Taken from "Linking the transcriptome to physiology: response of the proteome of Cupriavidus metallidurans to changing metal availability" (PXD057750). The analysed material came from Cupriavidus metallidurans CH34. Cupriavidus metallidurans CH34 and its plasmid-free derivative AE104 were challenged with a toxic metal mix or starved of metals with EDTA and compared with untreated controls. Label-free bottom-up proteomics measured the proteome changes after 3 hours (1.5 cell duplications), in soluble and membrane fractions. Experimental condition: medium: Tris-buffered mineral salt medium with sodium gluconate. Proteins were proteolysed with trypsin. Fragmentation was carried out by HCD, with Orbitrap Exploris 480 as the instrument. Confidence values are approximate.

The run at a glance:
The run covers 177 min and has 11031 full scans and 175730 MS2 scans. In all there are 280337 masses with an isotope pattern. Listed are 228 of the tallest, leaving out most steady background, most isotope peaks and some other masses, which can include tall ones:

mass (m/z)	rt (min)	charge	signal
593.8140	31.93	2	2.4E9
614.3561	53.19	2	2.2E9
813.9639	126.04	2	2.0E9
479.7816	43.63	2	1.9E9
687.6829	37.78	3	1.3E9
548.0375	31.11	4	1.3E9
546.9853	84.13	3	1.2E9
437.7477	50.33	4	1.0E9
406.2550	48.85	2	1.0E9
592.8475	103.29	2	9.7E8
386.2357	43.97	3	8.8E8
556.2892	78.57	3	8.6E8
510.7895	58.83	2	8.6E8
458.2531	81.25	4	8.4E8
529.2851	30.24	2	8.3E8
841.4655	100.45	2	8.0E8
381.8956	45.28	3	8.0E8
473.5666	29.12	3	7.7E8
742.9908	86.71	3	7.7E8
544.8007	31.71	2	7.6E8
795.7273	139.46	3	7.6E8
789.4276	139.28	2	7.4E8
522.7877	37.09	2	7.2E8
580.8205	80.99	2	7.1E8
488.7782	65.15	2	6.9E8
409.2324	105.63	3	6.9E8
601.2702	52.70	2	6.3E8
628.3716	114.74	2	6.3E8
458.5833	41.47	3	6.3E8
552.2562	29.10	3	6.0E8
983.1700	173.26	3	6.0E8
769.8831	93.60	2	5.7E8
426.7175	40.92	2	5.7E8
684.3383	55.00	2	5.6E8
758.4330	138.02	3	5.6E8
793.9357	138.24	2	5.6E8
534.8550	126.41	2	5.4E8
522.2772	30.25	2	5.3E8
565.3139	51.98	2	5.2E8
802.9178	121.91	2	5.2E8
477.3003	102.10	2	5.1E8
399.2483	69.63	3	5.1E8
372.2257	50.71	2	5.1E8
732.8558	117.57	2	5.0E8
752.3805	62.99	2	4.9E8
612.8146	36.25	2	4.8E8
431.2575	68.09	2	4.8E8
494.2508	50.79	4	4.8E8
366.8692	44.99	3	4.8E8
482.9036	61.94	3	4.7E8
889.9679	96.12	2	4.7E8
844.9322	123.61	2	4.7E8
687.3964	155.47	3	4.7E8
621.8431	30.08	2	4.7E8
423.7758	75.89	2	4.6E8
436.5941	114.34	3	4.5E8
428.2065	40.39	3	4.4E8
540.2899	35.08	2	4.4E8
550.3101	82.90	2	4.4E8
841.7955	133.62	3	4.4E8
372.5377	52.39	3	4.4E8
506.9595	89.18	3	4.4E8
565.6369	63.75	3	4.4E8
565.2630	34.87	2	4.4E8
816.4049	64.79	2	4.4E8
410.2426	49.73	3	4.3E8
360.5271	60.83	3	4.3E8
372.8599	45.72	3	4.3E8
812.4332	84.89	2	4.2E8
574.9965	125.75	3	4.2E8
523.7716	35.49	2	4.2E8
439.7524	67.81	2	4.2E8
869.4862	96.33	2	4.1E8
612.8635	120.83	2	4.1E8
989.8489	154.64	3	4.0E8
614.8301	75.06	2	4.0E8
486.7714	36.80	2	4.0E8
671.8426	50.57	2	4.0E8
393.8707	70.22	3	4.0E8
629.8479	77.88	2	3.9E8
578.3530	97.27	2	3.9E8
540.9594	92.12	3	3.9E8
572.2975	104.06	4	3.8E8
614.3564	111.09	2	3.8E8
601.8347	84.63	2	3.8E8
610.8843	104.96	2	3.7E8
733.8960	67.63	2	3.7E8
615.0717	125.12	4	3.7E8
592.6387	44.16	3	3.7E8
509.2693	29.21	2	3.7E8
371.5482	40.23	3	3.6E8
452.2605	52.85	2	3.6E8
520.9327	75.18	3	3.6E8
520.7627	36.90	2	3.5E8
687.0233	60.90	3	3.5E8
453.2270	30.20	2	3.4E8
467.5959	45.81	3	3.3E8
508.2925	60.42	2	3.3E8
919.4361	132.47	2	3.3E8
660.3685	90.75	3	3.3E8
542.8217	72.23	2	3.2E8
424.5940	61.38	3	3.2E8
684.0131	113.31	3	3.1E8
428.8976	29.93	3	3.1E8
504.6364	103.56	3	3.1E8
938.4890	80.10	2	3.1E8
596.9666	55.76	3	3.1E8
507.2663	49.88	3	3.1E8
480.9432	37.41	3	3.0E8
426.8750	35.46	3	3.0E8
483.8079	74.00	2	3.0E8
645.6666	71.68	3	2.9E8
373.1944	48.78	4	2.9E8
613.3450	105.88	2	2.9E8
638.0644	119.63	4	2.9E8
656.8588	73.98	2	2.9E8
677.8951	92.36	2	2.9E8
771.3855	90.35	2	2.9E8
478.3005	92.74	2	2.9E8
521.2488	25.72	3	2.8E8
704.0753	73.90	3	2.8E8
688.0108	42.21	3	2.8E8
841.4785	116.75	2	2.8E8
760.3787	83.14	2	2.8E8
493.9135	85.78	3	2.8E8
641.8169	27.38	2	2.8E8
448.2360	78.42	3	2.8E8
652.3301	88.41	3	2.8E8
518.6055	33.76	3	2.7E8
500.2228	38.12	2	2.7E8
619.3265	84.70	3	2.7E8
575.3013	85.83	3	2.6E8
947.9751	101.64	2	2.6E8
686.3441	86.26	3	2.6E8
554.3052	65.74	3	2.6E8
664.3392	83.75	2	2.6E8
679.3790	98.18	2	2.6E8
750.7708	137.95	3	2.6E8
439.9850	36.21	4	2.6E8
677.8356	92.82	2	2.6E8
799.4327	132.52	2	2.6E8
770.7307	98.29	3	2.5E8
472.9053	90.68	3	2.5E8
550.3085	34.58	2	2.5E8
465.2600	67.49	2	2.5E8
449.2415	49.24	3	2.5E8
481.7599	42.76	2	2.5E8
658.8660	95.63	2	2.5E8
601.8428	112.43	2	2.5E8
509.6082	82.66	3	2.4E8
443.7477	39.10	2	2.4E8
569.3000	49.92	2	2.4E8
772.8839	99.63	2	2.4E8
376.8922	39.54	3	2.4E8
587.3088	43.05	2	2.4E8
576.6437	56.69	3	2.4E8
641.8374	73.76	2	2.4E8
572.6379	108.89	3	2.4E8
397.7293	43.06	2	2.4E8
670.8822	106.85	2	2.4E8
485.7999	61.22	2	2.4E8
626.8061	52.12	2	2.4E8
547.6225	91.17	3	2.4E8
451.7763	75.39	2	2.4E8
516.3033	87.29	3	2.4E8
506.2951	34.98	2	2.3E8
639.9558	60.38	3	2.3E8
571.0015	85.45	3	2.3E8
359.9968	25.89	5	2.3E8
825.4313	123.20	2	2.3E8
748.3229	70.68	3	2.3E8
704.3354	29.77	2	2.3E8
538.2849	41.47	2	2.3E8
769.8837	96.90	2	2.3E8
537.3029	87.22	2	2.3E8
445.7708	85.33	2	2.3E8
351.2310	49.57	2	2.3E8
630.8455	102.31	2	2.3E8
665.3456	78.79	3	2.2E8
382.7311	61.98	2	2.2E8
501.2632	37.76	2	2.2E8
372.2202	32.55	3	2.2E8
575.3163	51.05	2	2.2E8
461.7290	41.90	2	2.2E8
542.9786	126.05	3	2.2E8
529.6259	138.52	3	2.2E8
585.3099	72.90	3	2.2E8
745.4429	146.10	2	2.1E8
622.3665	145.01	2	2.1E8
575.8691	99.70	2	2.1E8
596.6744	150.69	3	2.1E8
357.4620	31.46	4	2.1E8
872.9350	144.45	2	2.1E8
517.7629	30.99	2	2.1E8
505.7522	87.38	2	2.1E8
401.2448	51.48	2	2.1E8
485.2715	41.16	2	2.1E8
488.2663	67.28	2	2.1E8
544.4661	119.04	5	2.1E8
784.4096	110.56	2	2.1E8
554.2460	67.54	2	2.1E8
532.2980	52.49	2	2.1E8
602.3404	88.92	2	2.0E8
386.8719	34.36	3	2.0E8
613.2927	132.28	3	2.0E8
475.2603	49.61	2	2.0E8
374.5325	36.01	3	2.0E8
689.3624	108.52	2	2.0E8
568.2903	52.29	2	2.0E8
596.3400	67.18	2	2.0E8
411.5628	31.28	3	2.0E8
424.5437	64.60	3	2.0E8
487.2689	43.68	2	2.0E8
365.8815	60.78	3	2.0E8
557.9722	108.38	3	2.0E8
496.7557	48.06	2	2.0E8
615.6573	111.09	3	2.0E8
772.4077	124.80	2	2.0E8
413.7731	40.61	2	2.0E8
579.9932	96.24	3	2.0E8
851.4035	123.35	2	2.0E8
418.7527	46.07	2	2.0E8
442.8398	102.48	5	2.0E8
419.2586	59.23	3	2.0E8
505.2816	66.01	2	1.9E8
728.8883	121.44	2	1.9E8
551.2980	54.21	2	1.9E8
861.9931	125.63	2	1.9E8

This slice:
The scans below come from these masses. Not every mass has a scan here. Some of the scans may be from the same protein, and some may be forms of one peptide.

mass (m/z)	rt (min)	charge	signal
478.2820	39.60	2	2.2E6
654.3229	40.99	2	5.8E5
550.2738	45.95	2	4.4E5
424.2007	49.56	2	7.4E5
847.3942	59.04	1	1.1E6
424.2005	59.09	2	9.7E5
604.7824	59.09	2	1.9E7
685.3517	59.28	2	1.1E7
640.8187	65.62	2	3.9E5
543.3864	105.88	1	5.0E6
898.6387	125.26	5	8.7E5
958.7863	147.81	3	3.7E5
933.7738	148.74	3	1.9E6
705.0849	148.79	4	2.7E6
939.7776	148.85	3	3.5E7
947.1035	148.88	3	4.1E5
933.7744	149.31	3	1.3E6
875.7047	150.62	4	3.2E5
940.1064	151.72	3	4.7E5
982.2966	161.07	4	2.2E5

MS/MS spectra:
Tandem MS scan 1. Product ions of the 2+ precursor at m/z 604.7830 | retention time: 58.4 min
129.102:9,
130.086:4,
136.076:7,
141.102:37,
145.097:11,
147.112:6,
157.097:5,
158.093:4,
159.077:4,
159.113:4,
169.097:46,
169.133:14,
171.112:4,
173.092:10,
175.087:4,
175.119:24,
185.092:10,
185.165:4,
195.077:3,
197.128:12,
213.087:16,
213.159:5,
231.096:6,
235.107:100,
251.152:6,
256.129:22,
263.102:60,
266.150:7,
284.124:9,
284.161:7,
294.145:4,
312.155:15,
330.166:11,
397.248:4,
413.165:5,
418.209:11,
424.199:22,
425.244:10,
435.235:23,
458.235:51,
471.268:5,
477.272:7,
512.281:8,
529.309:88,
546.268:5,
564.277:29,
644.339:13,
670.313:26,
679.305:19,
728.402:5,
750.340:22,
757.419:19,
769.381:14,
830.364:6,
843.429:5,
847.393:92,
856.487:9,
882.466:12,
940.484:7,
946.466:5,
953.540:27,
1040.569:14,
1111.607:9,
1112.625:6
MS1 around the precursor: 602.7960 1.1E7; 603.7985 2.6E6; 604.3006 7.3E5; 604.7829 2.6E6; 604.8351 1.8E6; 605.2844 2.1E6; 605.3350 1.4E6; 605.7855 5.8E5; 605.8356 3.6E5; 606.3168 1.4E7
Sequence: DFVPADEPYR 0.99
Source protein: Glutathione S-transferase (gst, Q1LS12)
Peak identities: 175.119 -> y1; 435.235 -> y3; 564.277 -> y4; 679.305 -> y5; 750.340 -> y6; 847.393 -> y7; 424.199 -> y7++; 946.466 -> y8; 263.102 -> b2; 158.093 -> y1-NH3; 418.209 -> y3-NH3; 546.268 -> y4-H2O; 830.364 -> y7-NH3; 235.107 -> a2; 141.102 -> int(PA-CO); 169.097 -> int(PA); 169.133 -> int(VP-CO); 197.128 -> int(VP); 284.124 -> int(PAD); 413.165 -> int(PADE); 136.076 -> imm. Y

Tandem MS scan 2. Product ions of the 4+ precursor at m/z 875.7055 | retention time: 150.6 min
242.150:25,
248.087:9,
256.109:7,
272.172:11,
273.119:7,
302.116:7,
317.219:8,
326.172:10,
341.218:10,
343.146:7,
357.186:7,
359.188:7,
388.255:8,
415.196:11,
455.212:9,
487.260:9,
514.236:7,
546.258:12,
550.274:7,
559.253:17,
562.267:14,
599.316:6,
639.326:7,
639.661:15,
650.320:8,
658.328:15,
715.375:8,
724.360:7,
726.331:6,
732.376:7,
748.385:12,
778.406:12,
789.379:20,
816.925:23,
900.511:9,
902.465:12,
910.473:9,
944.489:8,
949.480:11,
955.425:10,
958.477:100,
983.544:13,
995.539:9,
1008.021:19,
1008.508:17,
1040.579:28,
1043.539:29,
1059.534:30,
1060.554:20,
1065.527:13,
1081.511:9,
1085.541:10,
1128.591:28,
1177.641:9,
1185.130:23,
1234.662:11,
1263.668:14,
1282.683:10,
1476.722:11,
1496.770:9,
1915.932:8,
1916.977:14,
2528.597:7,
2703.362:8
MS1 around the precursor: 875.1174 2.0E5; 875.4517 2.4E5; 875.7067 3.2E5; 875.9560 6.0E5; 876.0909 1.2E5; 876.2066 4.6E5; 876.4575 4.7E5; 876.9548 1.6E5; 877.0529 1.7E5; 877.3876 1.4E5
Sequence: GIWSSLAEMGVLGLAVPADHGGFGHGPASQVVVQR 0.90
Source protein: Acyl-CoA dehydrogenase-like protein (Rmet_3804, Q1LGQ2)
Peak identities: 1040.579 -> y10; 1177.641 -> y11; 1234.662 -> y12; 748.385 -> y15++; 816.925 -> y16++; 1915.932 -> y19; 958.477 -> y19++; 639.326 -> y19+++; 1008.021 -> y20++; 1043.539 -> y21++; 1128.591 -> y23++; 1185.130 -> y24++; 357.186 -> b3; 715.375 -> b7; 949.480 -> y19-H2O++; 242.150 -> int(GLA); 341.218 -> int(GLAV); 639.661 -> y19+++ iso1

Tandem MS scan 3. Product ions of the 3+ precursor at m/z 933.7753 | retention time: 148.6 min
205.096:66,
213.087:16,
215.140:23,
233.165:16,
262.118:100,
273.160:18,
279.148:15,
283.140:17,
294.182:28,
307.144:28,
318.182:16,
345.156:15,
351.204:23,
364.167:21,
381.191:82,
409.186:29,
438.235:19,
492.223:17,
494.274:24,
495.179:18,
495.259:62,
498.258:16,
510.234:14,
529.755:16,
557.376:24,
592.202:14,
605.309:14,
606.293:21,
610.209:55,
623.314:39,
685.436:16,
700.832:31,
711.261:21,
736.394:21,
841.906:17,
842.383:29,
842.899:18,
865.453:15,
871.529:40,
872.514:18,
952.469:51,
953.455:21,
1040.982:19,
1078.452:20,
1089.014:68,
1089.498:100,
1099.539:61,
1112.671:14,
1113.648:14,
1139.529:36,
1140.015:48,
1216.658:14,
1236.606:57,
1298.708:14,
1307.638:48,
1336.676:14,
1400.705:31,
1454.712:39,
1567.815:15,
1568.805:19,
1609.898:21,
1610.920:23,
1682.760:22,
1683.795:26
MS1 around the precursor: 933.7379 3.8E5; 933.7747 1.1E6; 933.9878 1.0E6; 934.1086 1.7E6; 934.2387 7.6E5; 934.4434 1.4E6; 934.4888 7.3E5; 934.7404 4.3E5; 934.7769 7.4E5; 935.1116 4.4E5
Sequence: GFGFITPDD[-18.0106]GGADLFAHFSEIQGSGFK 0.35; or GFGFITPD[-18.0106]DGGADLFAHFSEIQGSGFK 0.30; or GFGFIT[-18.0106]PDDGGADLFAHFSEIQGSGFK 0.10; or GFGFITPDDGGAD[-18.0106]LFAHFSEIQGSGFK 0.10
Source protein: Cold shock-like protein CspA (csp, Q1LAZ9)
Peak identities for the leading candidate: 294.182 -> y2; 351.204 -> y3; 438.235 -> y4; 495.259 -> y5; 736.394 -> y7; 865.453 -> y8; 952.469 -> y9; 1099.539 -> y10; 1236.606 -> y11; 1307.638 -> y12; 1454.712 -> y13; 1567.815 -> y14; 841.906 -> y15++; 1139.529 -> y22++; 205.096 -> b2; 262.118 -> b3; 409.186 -> b4; 623.314 -> b6; 1089.014 -> b21++; 606.293 -> y6-NH3; 605.309 -> b6-H2O; 1682.760 -> b17-H2O; 381.191 -> a4; 213.087 -> int(PD); 215.140 -> int(IT); 318.182 -> int(GFI)

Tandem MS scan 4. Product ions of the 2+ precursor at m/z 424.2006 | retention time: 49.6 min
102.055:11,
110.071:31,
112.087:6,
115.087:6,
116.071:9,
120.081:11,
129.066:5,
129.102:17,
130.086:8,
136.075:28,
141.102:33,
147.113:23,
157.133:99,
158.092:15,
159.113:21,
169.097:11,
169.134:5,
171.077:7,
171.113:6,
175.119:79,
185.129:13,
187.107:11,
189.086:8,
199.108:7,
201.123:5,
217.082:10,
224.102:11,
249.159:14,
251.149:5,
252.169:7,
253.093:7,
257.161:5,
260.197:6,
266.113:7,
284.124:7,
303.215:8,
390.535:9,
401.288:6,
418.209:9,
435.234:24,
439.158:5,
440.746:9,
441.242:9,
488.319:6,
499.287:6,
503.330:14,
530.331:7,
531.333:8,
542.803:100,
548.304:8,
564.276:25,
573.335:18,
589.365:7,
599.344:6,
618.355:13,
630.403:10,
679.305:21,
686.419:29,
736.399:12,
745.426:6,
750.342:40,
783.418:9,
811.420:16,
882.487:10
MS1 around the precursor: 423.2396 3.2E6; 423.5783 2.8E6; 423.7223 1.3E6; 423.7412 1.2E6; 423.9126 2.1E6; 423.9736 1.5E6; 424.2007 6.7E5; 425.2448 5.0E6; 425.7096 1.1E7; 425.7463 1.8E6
Against scan 1, this peptide measures about 361.16 Da lighter. The peaks in common include scan 1's y1, y3, y4, y5 and y6.
Sequence: PADEPYR 0.98
Source protein: Glutathione S-transferase (gst, Q1LS12)
Peak identities: 175.119 -> y1; 435.234 -> y3; 564.276 -> y4; 679.305 -> y5; 750.342 -> y6; 169.097 -> b2; 284.124 -> b3; 158.092 -> y1-NH3; 418.209 -> y3-NH3; 266.113 -> b3-H2O; 141.102 -> a2; 102.055 -> imm. E; 112.087 -> imm. R-NH3; 136.075 -> imm. Y

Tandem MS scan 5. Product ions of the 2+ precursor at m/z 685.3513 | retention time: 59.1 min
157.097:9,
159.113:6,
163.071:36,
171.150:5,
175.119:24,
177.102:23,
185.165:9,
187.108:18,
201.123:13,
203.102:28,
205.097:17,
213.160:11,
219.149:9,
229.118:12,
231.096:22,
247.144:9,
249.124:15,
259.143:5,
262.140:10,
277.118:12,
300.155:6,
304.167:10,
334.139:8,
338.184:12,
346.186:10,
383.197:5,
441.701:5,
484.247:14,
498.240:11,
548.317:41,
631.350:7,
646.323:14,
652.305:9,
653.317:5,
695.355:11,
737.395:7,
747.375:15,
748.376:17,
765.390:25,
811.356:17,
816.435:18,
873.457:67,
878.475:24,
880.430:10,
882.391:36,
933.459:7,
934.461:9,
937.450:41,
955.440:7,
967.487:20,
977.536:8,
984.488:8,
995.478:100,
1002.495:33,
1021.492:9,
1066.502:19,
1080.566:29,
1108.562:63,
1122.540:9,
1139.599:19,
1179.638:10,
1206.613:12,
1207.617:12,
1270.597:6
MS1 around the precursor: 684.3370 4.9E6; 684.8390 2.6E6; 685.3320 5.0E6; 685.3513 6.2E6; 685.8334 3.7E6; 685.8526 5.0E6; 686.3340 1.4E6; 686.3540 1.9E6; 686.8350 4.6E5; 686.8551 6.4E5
Sequence: TEPDRPDAIIVSG 0.99
Source protein: Glutathione S-transferase (gst, Q1LS12)
Peak identities: 163.071 -> y2; 262.140 -> y3; 1139.599 -> y11; 231.096 -> b2; 811.356 -> b7; 882.391 -> b8; 441.701 -> b8++; 995.478 -> b9; 498.240 -> b9++; 1108.562 -> b10; 1207.617 -> b11; 203.102 -> a2; 300.155 -> a3; 967.487 -> a9; 1080.566 -> a10; 1179.638 -> a11; 652.305 -> int(PDRPDA)
Probable co-eluting peptide: VGFEGGQM[+15.9949]PLYR (2+, m/z 685.33): 157.097 -> b2; 175.119 -> y1; 304.167 -> b3; 338.184 -> y2; 548.317 -> y4; 695.355 -> y5; 880.430 -> y7; 937.450 -> y8; 1066.502 -> y9

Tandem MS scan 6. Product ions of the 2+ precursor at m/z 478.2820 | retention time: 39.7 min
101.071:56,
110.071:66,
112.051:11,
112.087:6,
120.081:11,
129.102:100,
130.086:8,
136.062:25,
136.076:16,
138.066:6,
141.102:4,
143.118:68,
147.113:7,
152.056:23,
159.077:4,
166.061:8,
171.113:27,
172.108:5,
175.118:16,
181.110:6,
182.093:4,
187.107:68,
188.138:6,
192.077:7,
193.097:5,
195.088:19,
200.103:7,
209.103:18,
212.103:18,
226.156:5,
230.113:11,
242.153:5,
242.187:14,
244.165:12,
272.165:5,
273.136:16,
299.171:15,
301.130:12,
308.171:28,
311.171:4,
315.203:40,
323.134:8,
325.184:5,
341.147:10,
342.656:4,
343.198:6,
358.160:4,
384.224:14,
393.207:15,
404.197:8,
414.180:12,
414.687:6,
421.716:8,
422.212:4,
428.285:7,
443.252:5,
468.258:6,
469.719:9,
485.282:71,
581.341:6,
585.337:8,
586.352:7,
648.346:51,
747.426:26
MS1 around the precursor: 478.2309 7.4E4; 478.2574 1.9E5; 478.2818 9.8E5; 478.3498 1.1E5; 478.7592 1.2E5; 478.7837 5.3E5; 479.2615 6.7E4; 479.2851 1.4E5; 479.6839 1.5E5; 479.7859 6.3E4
Sequence: GLQASAIKPA 0.99
Source protein: Cold shock-like protein CspA (csp, Q1LAZ9)
Peak identities: 187.107 -> y2; 315.203 -> y3; 428.285 -> y4; 586.352 -> y6; 171.113 -> b2; 299.171 -> b3; 384.224 -> y8-H2O++; 143.118 -> a2; 212.103 -> int(ASA-H2O); 230.113 -> int(ASA); 343.198 -> int(ASAI); 101.071 -> imm. Q

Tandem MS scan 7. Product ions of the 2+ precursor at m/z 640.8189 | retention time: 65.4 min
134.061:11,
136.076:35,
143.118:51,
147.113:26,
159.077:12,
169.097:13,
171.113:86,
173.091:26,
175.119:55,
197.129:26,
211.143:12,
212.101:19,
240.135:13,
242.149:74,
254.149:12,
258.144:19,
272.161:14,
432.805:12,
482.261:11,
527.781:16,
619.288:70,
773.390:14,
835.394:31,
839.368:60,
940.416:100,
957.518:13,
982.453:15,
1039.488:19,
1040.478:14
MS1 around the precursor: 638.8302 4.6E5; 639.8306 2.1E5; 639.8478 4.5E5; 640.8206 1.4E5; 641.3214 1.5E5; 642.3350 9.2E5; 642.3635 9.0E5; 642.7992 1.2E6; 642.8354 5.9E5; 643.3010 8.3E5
Sequence: GLAVTGYPTMDR 0.99
Source protein: Acyl-CoA dehydrogenase-like protein (Rmet_3804, Q1LGQ2)
Peak identities: 175.119 -> y1; 619.288 -> y5; 839.368 -> y7; 940.416 -> y8; 1039.488 -> y9; 171.113 -> b2; 242.149 -> b3; 143.118 -> a2; 159.077 -> int(TG); 240.135 -> int(VTG-H2O); 254.149 -> int(AVT-H2O); 258.144 -> int(VTG); 272.161 -> int(AVT); 136.076 -> imm. Y

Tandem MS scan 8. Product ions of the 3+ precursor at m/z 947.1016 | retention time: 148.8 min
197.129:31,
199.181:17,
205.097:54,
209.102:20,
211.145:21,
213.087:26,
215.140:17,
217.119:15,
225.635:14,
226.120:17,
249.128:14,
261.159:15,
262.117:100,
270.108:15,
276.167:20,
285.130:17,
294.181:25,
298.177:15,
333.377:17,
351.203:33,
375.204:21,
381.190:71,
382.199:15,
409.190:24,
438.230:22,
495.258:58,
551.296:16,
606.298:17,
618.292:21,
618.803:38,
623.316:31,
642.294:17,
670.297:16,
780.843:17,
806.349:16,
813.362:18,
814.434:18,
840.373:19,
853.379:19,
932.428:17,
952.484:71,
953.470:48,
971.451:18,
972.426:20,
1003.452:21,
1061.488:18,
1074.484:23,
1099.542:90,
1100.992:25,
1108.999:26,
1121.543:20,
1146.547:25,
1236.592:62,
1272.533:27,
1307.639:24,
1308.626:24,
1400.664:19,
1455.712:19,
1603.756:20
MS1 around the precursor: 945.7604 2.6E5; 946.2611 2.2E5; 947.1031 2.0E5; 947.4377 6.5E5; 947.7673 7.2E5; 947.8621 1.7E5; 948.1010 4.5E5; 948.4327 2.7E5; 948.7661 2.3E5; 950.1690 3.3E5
Sequence: GFGFITPDDGGADLFAHFSEIQGSGFK plus a sodium ion in place of a proton (+21.982 Da), site not determined 0.90
Source protein: Cold shock-like protein CspA (csp, Q1LAZ9)
Peak identities: 294.181 -> y2; 351.203 -> y3; 438.230 -> y4; 495.258 -> y5; 952.484 -> y9; 1099.542 -> y10; 1236.592 -> y11; 618.803 -> y11++; 1307.639 -> y12; 205.097 -> b2; 262.117 -> b3; 409.190 -> b4; 623.316 -> b6; 972.426 -> b9; 1272.533 -> b13; 1108.999 -> b21++; 606.298 -> y6-NH3; 381.190 -> a4; 197.129 -> int(IT-H2O); 209.102 -> int(AH); 215.140 -> int(IT); 261.159 -> int(FI)

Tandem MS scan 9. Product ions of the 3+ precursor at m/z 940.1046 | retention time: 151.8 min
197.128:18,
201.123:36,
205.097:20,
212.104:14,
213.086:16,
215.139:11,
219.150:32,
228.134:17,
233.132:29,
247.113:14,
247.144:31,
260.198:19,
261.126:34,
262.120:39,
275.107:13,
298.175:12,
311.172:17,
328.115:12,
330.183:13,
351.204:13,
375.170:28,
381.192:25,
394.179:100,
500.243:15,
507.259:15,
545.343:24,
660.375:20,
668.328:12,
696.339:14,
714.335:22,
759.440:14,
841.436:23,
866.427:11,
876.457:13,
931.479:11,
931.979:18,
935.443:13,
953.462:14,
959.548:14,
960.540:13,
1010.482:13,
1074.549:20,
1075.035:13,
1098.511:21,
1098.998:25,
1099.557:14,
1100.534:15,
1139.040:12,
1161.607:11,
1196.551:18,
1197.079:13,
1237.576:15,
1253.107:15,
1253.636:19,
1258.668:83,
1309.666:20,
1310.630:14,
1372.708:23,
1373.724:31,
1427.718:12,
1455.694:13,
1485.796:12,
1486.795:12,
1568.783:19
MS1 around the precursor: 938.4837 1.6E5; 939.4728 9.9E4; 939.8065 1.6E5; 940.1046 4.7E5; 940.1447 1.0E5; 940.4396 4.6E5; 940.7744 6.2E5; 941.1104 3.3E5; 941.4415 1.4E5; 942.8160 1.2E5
Against scan 8, this peptide measures about 20.99 Da lighter. The peaks in common include scan 8's b2, b3 and y3.
Sequence: GFGFITPDDGGADLFAHFSEIQ[+0.9840]GSGFK 0.85
Source protein: Cold shock-like protein CspA (csp, Q1LAZ9)
Peak identities: 351.204 -> y3; 866.427 -> y8; 953.462 -> y9; 1100.534 -> y10; 1237.576 -> y11; 1455.694 -> y13; 1568.783 -> y14; 1098.511 -> y21++; 205.097 -> b2; 262.120 -> b3; 935.443 -> y9-H2O; 1196.551 -> y23-H2O++

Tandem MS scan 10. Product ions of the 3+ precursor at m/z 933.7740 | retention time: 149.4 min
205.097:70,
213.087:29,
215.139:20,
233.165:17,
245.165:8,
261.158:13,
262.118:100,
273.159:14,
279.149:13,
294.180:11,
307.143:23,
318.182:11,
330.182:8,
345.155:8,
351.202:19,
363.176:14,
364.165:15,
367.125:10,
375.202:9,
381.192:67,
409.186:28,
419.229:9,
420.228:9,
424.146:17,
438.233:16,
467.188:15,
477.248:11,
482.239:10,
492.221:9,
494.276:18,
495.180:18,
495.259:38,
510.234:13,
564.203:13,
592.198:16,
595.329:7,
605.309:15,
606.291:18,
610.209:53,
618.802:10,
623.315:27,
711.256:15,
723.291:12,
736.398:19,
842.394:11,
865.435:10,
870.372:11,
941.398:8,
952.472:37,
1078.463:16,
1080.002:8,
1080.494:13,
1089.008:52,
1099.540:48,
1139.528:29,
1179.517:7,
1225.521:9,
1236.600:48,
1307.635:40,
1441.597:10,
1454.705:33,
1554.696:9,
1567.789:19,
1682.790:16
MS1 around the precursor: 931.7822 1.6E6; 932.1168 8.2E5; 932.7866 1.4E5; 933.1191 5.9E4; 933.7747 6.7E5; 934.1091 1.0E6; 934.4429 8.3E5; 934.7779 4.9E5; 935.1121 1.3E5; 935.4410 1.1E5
Sequence: GFGFITPDD[-18.0106]GGADLFAHFSEIQGSGFK 0.30; or GFGFITPD[-18.0106]DGGADLFAHFSEIQGSGFK 0.30; or GFGFITPDDGGAD[-18.0106]LFAHFSEIQGSGFK 0.20; or GFGFIT[-18.0106]PDDGGADLFAHFSEIQGSGFK 0.05
Source protein: Cold shock-like protein CspA (csp, Q1LAZ9)
Peak identities for the leading candidate: 294.180 -> y2; 351.202 -> y3; 438.233 -> y4; 495.259 -> y5; 736.398 -> y7; 865.435 -> y8; 952.472 -> y9; 1099.540 -> y10; 1236.600 -> y11; 618.802 -> y11++; 1307.635 -> y12; 1454.705 -> y13; 1567.789 -> y14; 1139.528 -> y22++; 205.097 -> b2; 262.118 -> b3; 409.186 -> b4; 623.315 -> b6; 1089.008 -> b21++; 420.228 -> y4-H2O; 477.248 -> y5-H2O; 606.291 -> y6-NH3; 1080.494 -> y21-NH3++; 605.309 -> b6-H2O; 1080.002 -> b21-H2O++; 381.192 -> a4; 213.087 -> int(PD); 215.139 -> int(IT); 233.165 -> int(FI-CO); 261.158 -> int(FI); 318.182 -> int(GFI); 367.125 -> int(PDD[-18.0106]G); 419.229 -> int(GFIT); 424.146 -> int(PDD[-18.0106]GG); 495.180 -> int(PDD[-18.0106]GGA)

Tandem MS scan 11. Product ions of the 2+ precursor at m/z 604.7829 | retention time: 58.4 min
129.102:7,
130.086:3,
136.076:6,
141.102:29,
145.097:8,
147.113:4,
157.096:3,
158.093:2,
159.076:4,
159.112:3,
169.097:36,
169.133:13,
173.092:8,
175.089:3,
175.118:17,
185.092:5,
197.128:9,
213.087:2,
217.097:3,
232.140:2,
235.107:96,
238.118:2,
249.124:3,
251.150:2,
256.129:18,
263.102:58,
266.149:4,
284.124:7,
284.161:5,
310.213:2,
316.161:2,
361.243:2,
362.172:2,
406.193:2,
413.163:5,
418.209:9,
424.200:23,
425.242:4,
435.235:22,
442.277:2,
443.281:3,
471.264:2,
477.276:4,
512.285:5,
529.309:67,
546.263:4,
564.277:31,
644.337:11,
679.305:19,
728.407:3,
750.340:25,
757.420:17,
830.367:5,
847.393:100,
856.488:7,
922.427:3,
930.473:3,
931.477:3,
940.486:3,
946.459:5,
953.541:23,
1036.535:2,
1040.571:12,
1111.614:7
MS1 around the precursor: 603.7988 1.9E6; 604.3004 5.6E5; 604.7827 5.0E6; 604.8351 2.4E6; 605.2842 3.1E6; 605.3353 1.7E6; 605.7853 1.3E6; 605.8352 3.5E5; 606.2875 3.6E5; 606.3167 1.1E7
Same precursor as scan 1 and at about the same time. The peaks in common include that scan's y1, y3, y4, y5, y6, y7, y7++ and y8.
Sequence: DFVPADEPYR 0.99
Source protein: Glutathione S-transferase (gst, Q1LS12)
Peak identities: 175.118 -> y1; 435.235 -> y3; 564.277 -> y4; 679.305 -> y5; 750.340 -> y6; 847.393 -> y7; 424.200 -> y7++; 946.459 -> y8; 263.102 -> b2; 362.172 -> b3; 158.093 -> y1-NH3; 418.209 -> y3-NH3; 546.263 -> y4-H2O; 830.367 -> y7-NH3; 235.107 -> a2; 141.102 -> int(PA-CO); 169.097 -> int(PA); 169.133 -> int(VP-CO); 197.128 -> int(VP); 284.124 -> int(PAD); 413.163 -> int(PADE); 136.076 -> imm. Y

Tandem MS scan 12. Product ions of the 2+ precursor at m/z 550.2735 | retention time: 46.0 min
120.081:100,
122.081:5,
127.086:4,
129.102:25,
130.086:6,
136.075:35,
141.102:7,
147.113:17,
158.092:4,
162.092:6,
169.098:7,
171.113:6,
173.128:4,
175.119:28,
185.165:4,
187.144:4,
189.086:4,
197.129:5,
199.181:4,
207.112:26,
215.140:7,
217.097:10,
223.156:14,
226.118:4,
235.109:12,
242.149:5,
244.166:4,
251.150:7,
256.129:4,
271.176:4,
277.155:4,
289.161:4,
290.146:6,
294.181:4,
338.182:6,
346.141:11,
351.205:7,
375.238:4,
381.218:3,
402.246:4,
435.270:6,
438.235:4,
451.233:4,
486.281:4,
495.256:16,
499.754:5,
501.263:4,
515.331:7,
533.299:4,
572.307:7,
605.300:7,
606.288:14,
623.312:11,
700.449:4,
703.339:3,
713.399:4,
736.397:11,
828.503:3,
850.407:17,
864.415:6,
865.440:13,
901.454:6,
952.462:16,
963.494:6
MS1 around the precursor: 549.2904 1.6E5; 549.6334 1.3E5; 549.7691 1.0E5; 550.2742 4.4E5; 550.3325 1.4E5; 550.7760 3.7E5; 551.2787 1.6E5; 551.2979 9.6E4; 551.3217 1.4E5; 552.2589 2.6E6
Compared with scan 8, this peptide measures about 1739.75 Da lighter. Recurring here: that scan's y2, y3, y4 and y5.
Sequence: FSEIQGSGFK 0.99
Source protein: Cold shock-like protein CspA (csp, Q1LAZ9)
Peak identities: 147.113 -> y1; 294.181 -> y2; 351.205 -> y3; 438.235 -> y4; 495.256 -> y5; 623.312 -> y6; 736.397 -> y7; 865.440 -> y8; 952.462 -> y9; 235.109 -> b2; 605.300 -> b5; 129.102 -> y1-H2O; 130.086 -> y1-NH3; 277.155 -> y2-NH3; 606.288 -> y6-NH3; 217.097 -> b2-H2O; 346.141 -> b3-H2O; 207.112 -> a2; 242.149 -> int(IQ); 120.081 -> imm. F

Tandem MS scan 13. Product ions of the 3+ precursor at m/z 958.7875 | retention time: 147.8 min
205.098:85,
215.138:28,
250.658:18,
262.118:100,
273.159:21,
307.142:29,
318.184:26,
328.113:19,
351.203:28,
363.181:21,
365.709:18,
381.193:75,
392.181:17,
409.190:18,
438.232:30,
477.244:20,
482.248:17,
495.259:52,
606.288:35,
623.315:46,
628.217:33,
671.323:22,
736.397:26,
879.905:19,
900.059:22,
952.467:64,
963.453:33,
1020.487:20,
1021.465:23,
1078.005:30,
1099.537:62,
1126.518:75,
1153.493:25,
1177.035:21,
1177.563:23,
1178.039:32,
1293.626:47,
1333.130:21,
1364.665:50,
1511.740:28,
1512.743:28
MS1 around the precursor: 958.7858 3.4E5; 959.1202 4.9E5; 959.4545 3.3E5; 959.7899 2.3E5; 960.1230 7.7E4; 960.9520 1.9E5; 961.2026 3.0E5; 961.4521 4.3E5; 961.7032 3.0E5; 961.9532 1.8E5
Relative to scan 8, the neutral mass is about 35.06 Da heavier. Shared peaks include that scan's b3, b4, b6, y3, y4, y5, y9 and y10. Moved by the same mass, divided by the ion's charge: that scan's b21++ to 1126.518.
Sequence: GFGFITPDDGGADLFAH[+57.0215]FSEIQGSGFK 0.90
Source protein: Cold shock-like protein CspA (csp, Q1LAZ9)
Peak identities: 351.203 -> y3; 438.232 -> y4; 495.259 -> y5; 736.397 -> y7; 952.467 -> y9; 1099.537 -> y10; 1293.626 -> y11; 1364.665 -> y12; 1511.740 -> y13; 1020.487 -> y19++; 1078.005 -> y20++; 1177.035 -> y22++; 205.098 -> b2; 262.118 -> b3; 409.190 -> b4; 623.315 -> b6; 1126.518 -> b21++; 477.244 -> y5-H2O; 606.288 -> y6-NH3; 381.193 -> a4; 215.138 -> int(IT); 318.184 -> int(GFI); 328.113 -> int(PDD); 1512.743 -> y13 iso1

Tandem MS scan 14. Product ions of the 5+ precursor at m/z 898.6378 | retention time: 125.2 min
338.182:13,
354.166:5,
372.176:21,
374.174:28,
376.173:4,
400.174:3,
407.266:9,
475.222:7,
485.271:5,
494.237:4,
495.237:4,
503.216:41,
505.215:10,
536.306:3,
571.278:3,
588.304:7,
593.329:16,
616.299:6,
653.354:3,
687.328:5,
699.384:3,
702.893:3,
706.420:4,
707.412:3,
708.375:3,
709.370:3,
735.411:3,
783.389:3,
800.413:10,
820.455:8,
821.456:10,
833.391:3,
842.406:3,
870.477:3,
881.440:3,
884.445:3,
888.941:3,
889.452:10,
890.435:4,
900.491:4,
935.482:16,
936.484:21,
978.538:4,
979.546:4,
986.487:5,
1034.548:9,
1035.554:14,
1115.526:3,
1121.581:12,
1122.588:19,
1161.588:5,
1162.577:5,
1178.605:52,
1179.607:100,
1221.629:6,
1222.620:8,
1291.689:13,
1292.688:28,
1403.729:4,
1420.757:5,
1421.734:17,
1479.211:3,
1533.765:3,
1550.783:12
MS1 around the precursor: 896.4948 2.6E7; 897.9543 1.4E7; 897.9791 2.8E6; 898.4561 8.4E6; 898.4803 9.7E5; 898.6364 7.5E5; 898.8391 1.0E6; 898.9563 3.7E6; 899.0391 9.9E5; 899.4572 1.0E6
Sequence: unknown
Some peaks fit a peptide that may have been co-isolated: MLEEIGSVDNIGEFIK (2+, m/z 897.45): 374.174 -> b3; 407.266 -> y3; 503.216 -> b4; 536.306 -> y4; 593.329 -> y5; 616.299 -> b5; 820.455 -> y7; 935.482 -> y8; 1034.548 -> y9; 1121.581 -> y10; 1178.605 -> y11; 1291.689 -> y12

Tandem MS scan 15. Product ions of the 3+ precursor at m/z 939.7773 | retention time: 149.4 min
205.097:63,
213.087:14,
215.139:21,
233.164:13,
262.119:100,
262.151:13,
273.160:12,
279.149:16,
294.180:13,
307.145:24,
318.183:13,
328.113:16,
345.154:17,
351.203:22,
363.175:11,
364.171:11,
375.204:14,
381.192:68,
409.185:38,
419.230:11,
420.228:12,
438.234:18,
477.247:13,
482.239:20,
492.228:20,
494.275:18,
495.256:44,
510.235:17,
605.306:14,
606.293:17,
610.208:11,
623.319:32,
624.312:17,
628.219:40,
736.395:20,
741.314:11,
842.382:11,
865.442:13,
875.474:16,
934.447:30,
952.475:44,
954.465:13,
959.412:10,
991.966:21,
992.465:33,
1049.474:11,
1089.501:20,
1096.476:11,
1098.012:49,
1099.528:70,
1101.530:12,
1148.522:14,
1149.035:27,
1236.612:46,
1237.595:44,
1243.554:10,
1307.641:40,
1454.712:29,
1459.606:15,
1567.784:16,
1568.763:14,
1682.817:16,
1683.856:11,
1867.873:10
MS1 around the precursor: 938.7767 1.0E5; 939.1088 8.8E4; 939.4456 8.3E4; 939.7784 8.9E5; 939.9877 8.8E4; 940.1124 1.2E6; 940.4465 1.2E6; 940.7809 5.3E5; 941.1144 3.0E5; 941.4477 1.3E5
Compared with scan 13, the neutral mass is about 57.03 Da lighter. Shared peaks include that scan's b4, b6, y3, y4, y5, y7, y9 and y10. Moved by the same mass, divided by the ion's charge: scan 13's b21++ to 1098.012, y11 to 1236.612, y12 to 1307.641, y13 to 1454.712, y19++ to 991.966.
Sequence: GFGFITPDDGGADLFAHFSEIQGSGFK 0.99
Source protein: Cold shock-like protein CspA (csp, Q1LAZ9)
Peak identities: 294.180 -> y2; 351.203 -> y3; 438.234 -> y4; 495.256 -> y5; 736.395 -> y7; 865.442 -> y8; 952.475 -> y9; 1099.528 -> y10; 1236.612 -> y11; 1307.641 -> y12; 1454.712 -> y13; 1567.784 -> y14; 1682.817 -> y15; 1867.873 -> y18; 934.447 -> y18++; 991.966 -> y19++; 1049.474 -> y20++; 1148.522 -> y22++; 205.097 -> b2; 262.119 -> b3; 409.185 -> b4; 623.319 -> b6; 1098.012 -> b21++; 420.228 -> y4-H2O; 477.247 -> y5-H2O; 606.293 -> y6-NH3; 1089.501 -> y21-NH3++; 605.306 -> b6-H2O; 381.192 -> a4; 213.087 -> int(PD); 215.139 -> int(IT); 318.183 -> int(GFI); 328.113 -> int(PDD); 419.230 -> int(GFIT); 992.465 -> y19++ iso1

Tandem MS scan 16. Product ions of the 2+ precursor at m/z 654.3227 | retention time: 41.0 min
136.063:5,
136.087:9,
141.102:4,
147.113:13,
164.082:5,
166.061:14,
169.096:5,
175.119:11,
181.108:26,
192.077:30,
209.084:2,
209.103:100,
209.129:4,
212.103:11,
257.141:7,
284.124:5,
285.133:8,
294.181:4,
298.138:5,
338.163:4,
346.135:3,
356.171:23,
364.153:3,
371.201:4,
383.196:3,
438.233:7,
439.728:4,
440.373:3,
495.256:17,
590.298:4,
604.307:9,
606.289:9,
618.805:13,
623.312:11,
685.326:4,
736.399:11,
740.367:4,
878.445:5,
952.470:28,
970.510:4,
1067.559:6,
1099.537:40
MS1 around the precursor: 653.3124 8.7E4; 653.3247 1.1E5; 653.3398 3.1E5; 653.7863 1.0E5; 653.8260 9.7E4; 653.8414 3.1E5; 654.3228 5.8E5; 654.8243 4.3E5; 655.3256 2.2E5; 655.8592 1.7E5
Relative to scan 12, the neutral mass is about 208.10 Da heavier. Recurring here: scan 12's y1, y2, y4, y5, y6, y7 and y9.
Sequence: AHFSEIQGSGFK 0.99
Source protein: Cold shock-like protein CspA (csp, Q1LAZ9)
Peak identities: 147.113 -> y1; 294.181 -> y2; 438.233 -> y4; 495.256 -> y5; 623.312 -> y6; 736.399 -> y7; 952.470 -> y9; 1099.537 -> y10; 618.805 -> y11++; 209.103 -> b2; 356.171 -> b3; 685.326 -> b6; 606.289 -> y6-NH3; 338.163 -> b3-H2O; 181.108 -> a2; 257.141 -> int(HF-CO); 285.133 -> int(HF); 364.153 -> int(FSE)

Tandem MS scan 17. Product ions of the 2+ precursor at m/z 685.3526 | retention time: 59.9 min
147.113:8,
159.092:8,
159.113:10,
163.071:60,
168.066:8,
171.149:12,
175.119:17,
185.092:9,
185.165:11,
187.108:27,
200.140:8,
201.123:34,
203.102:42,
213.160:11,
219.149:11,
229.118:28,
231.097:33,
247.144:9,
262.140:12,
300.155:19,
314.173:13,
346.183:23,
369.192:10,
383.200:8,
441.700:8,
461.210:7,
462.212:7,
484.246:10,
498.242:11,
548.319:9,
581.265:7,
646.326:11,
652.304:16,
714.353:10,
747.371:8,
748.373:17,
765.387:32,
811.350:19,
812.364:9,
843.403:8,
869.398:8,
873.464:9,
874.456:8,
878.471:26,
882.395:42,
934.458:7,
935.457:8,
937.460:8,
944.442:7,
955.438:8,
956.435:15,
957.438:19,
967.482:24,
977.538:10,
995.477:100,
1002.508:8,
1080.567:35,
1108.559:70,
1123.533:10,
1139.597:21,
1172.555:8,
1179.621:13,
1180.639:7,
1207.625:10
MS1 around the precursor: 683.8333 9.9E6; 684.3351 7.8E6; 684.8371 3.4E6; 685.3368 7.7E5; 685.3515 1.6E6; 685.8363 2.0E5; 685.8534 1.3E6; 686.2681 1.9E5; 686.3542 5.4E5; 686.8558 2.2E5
The same precursor as scan 5. The peaks in common include scan 5's b8++, b9, b9++, b10, b11, y2, y3 and y11.
Sequence: TEPDRPDAIIVSG 0.99
Source protein: Glutathione S-transferase (gst, Q1LS12)
Peak identities: 163.071 -> y2; 262.140 -> y3; 1139.597 -> y11; 231.097 -> b2; 811.350 -> b7; 882.395 -> b8; 441.700 -> b8++; 995.477 -> b9; 498.242 -> b9++; 1108.559 -> b10; 1207.625 -> b11; 581.265 -> b5-H2O; 203.102 -> a2; 300.155 -> a3; 967.482 -> a9; 1080.567 -> a10; 159.113 -> int(VS-CO); 185.165 -> int(IV-CO); 187.108 -> int(VS); 213.160 -> int(IV); 652.304 -> int(PDRPDA)

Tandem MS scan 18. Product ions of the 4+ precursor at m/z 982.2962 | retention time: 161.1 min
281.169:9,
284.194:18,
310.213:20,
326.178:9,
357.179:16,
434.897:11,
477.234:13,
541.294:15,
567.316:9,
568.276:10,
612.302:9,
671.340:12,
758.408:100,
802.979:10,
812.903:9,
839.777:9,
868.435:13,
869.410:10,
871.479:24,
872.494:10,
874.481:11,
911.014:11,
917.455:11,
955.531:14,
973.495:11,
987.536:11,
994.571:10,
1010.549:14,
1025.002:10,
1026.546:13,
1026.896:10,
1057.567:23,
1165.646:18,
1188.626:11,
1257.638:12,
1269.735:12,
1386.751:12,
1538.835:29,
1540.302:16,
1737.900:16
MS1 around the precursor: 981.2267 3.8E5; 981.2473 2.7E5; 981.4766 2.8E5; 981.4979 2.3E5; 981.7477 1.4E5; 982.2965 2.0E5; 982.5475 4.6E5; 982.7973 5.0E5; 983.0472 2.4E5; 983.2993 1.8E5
Sequence: ALVQEPVIPSGVIATAILAHHAPAALQAEWLPAIASGDK 0.90
Source protein: Acyl-CoA dehydrogenase-like protein (Rmet_3804, Q1LGQ2)
Peak identities: 477.234 -> y5; 758.408 -> y8; 871.479 -> y9; 1057.567 -> y10; 1257.638 -> y12; 1737.900 -> y17; 973.495 -> y19++; 1538.835 -> y31++; 284.194 -> b3; 541.294 -> b5

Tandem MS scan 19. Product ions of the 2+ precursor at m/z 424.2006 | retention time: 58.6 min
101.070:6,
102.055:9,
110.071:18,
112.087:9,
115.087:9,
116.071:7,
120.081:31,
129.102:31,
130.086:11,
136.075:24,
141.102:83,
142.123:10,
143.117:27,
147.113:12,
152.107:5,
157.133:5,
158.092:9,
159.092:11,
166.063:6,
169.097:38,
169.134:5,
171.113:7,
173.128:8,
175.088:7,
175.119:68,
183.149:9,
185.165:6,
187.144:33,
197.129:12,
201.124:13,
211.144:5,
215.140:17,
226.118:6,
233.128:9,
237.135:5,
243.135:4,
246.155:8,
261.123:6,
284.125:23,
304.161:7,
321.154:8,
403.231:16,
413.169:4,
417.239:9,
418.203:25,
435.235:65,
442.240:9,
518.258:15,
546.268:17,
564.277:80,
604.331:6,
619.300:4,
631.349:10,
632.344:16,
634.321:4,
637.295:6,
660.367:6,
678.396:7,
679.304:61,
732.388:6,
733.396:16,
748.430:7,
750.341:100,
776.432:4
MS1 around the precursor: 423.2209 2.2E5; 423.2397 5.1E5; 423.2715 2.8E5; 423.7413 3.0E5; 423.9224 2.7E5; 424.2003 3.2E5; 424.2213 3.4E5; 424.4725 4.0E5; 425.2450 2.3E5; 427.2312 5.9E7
The same precursor as scan 4, but 9 min later. Shared peaks include scan 4's b2, b3, y1, y3, y4, y5 and y6.
Sequence: PADEPYR 0.98
Source protein: Glutathione S-transferase (gst, Q1LS12)
Peak identities: 175.119 -> y1; 435.235 -> y3; 564.277 -> y4; 679.304 -> y5; 750.341 -> y6; 169.097 -> b2; 284.125 -> b3; 413.169 -> b4; 158.092 -> y1-NH3; 321.154 -> y2-NH3; 546.268 -> y4-H2O; 141.102 -> a2; 233.128 -> int(PY-CO); 261.123 -> int(PY); 102.055 -> imm. E; 112.087 -> imm. R-NH3; 136.075 -> imm. Y

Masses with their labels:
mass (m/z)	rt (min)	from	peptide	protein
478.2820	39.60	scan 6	GLQASAIKPA	csp
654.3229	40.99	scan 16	AHFSEIQGSGFK	csp
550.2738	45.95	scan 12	FSEIQGSGFK	csp
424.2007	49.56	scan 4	PADEPYR	gst
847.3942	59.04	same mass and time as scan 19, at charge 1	PADEPYR	gst
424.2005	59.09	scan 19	PADEPYR	gst
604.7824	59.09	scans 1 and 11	DFVPADEPYR	gst
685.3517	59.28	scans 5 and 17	TEPDRPDAIIVSG	gst
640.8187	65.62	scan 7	GLAVTGYPTMDR	Acyl-CoA dehydrogenase-like protein (Q1LGQ2)
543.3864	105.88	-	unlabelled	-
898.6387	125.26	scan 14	unlabelled	-
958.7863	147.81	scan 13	GFGFITPDDGGADLFAH[+57.0215]FSEIQGSGFK	csp
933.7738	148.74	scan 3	GFGFITPDD[-18.0106]GGADLFAHFSEIQGSGFK (site uncertain)	csp
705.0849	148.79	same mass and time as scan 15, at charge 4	GFGFITPDDGGADLFAHFSEIQGSGFK	csp
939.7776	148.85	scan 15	GFGFITPDDGGADLFAHFSEIQGSGFK	csp
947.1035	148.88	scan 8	GFGFITPDDGGADLFAHFSEIQGSGFK with a sodium ion in place of a proton (+21.982 Da); the site is not settled	csp
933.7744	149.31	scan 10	GFGFITPDD[-18.0106]GGADLFAHFSEIQGSGFK (site uncertain)	csp
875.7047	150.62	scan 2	GIWSSLAEMGVLGLAVPADHGGFGHGPASQVVVQR	Acyl-CoA dehydrogenase-like protein (Q1LGQ2)
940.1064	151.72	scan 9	GFGFITPDDGGADLFAHFSEIQ[+0.9840]GSGFK	csp
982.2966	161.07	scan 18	ALVQEPVIPSGVIATAILAHHAPAALQAEWLPAIASGDK	Acyl-CoA dehydrogenase-like protein (Q1LGQ2)

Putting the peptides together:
- Scans 1, 4, 5, 11, 17 and 19: 3 peptides of Glutathione S-transferase (gst, Q1LS12). These scans cover residues 207-229 of its 229 residues.
- Scans 2, 7 and 18: 3 peptides of Acyl-CoA dehydrogenase-like protein (Rmet_3804, Q1LGQ2). These scans cover residues 42-76, 81-119 and 188-199 of its 369 residues.
- Scans 3, 6, 8, 9, 10, 12, 13, 15 and 16: 4 peptides of Cold shock-like protein CspA (csp, Q1LAZ9). These scans cover residues 14-40 and 58-67 of its 67 residues.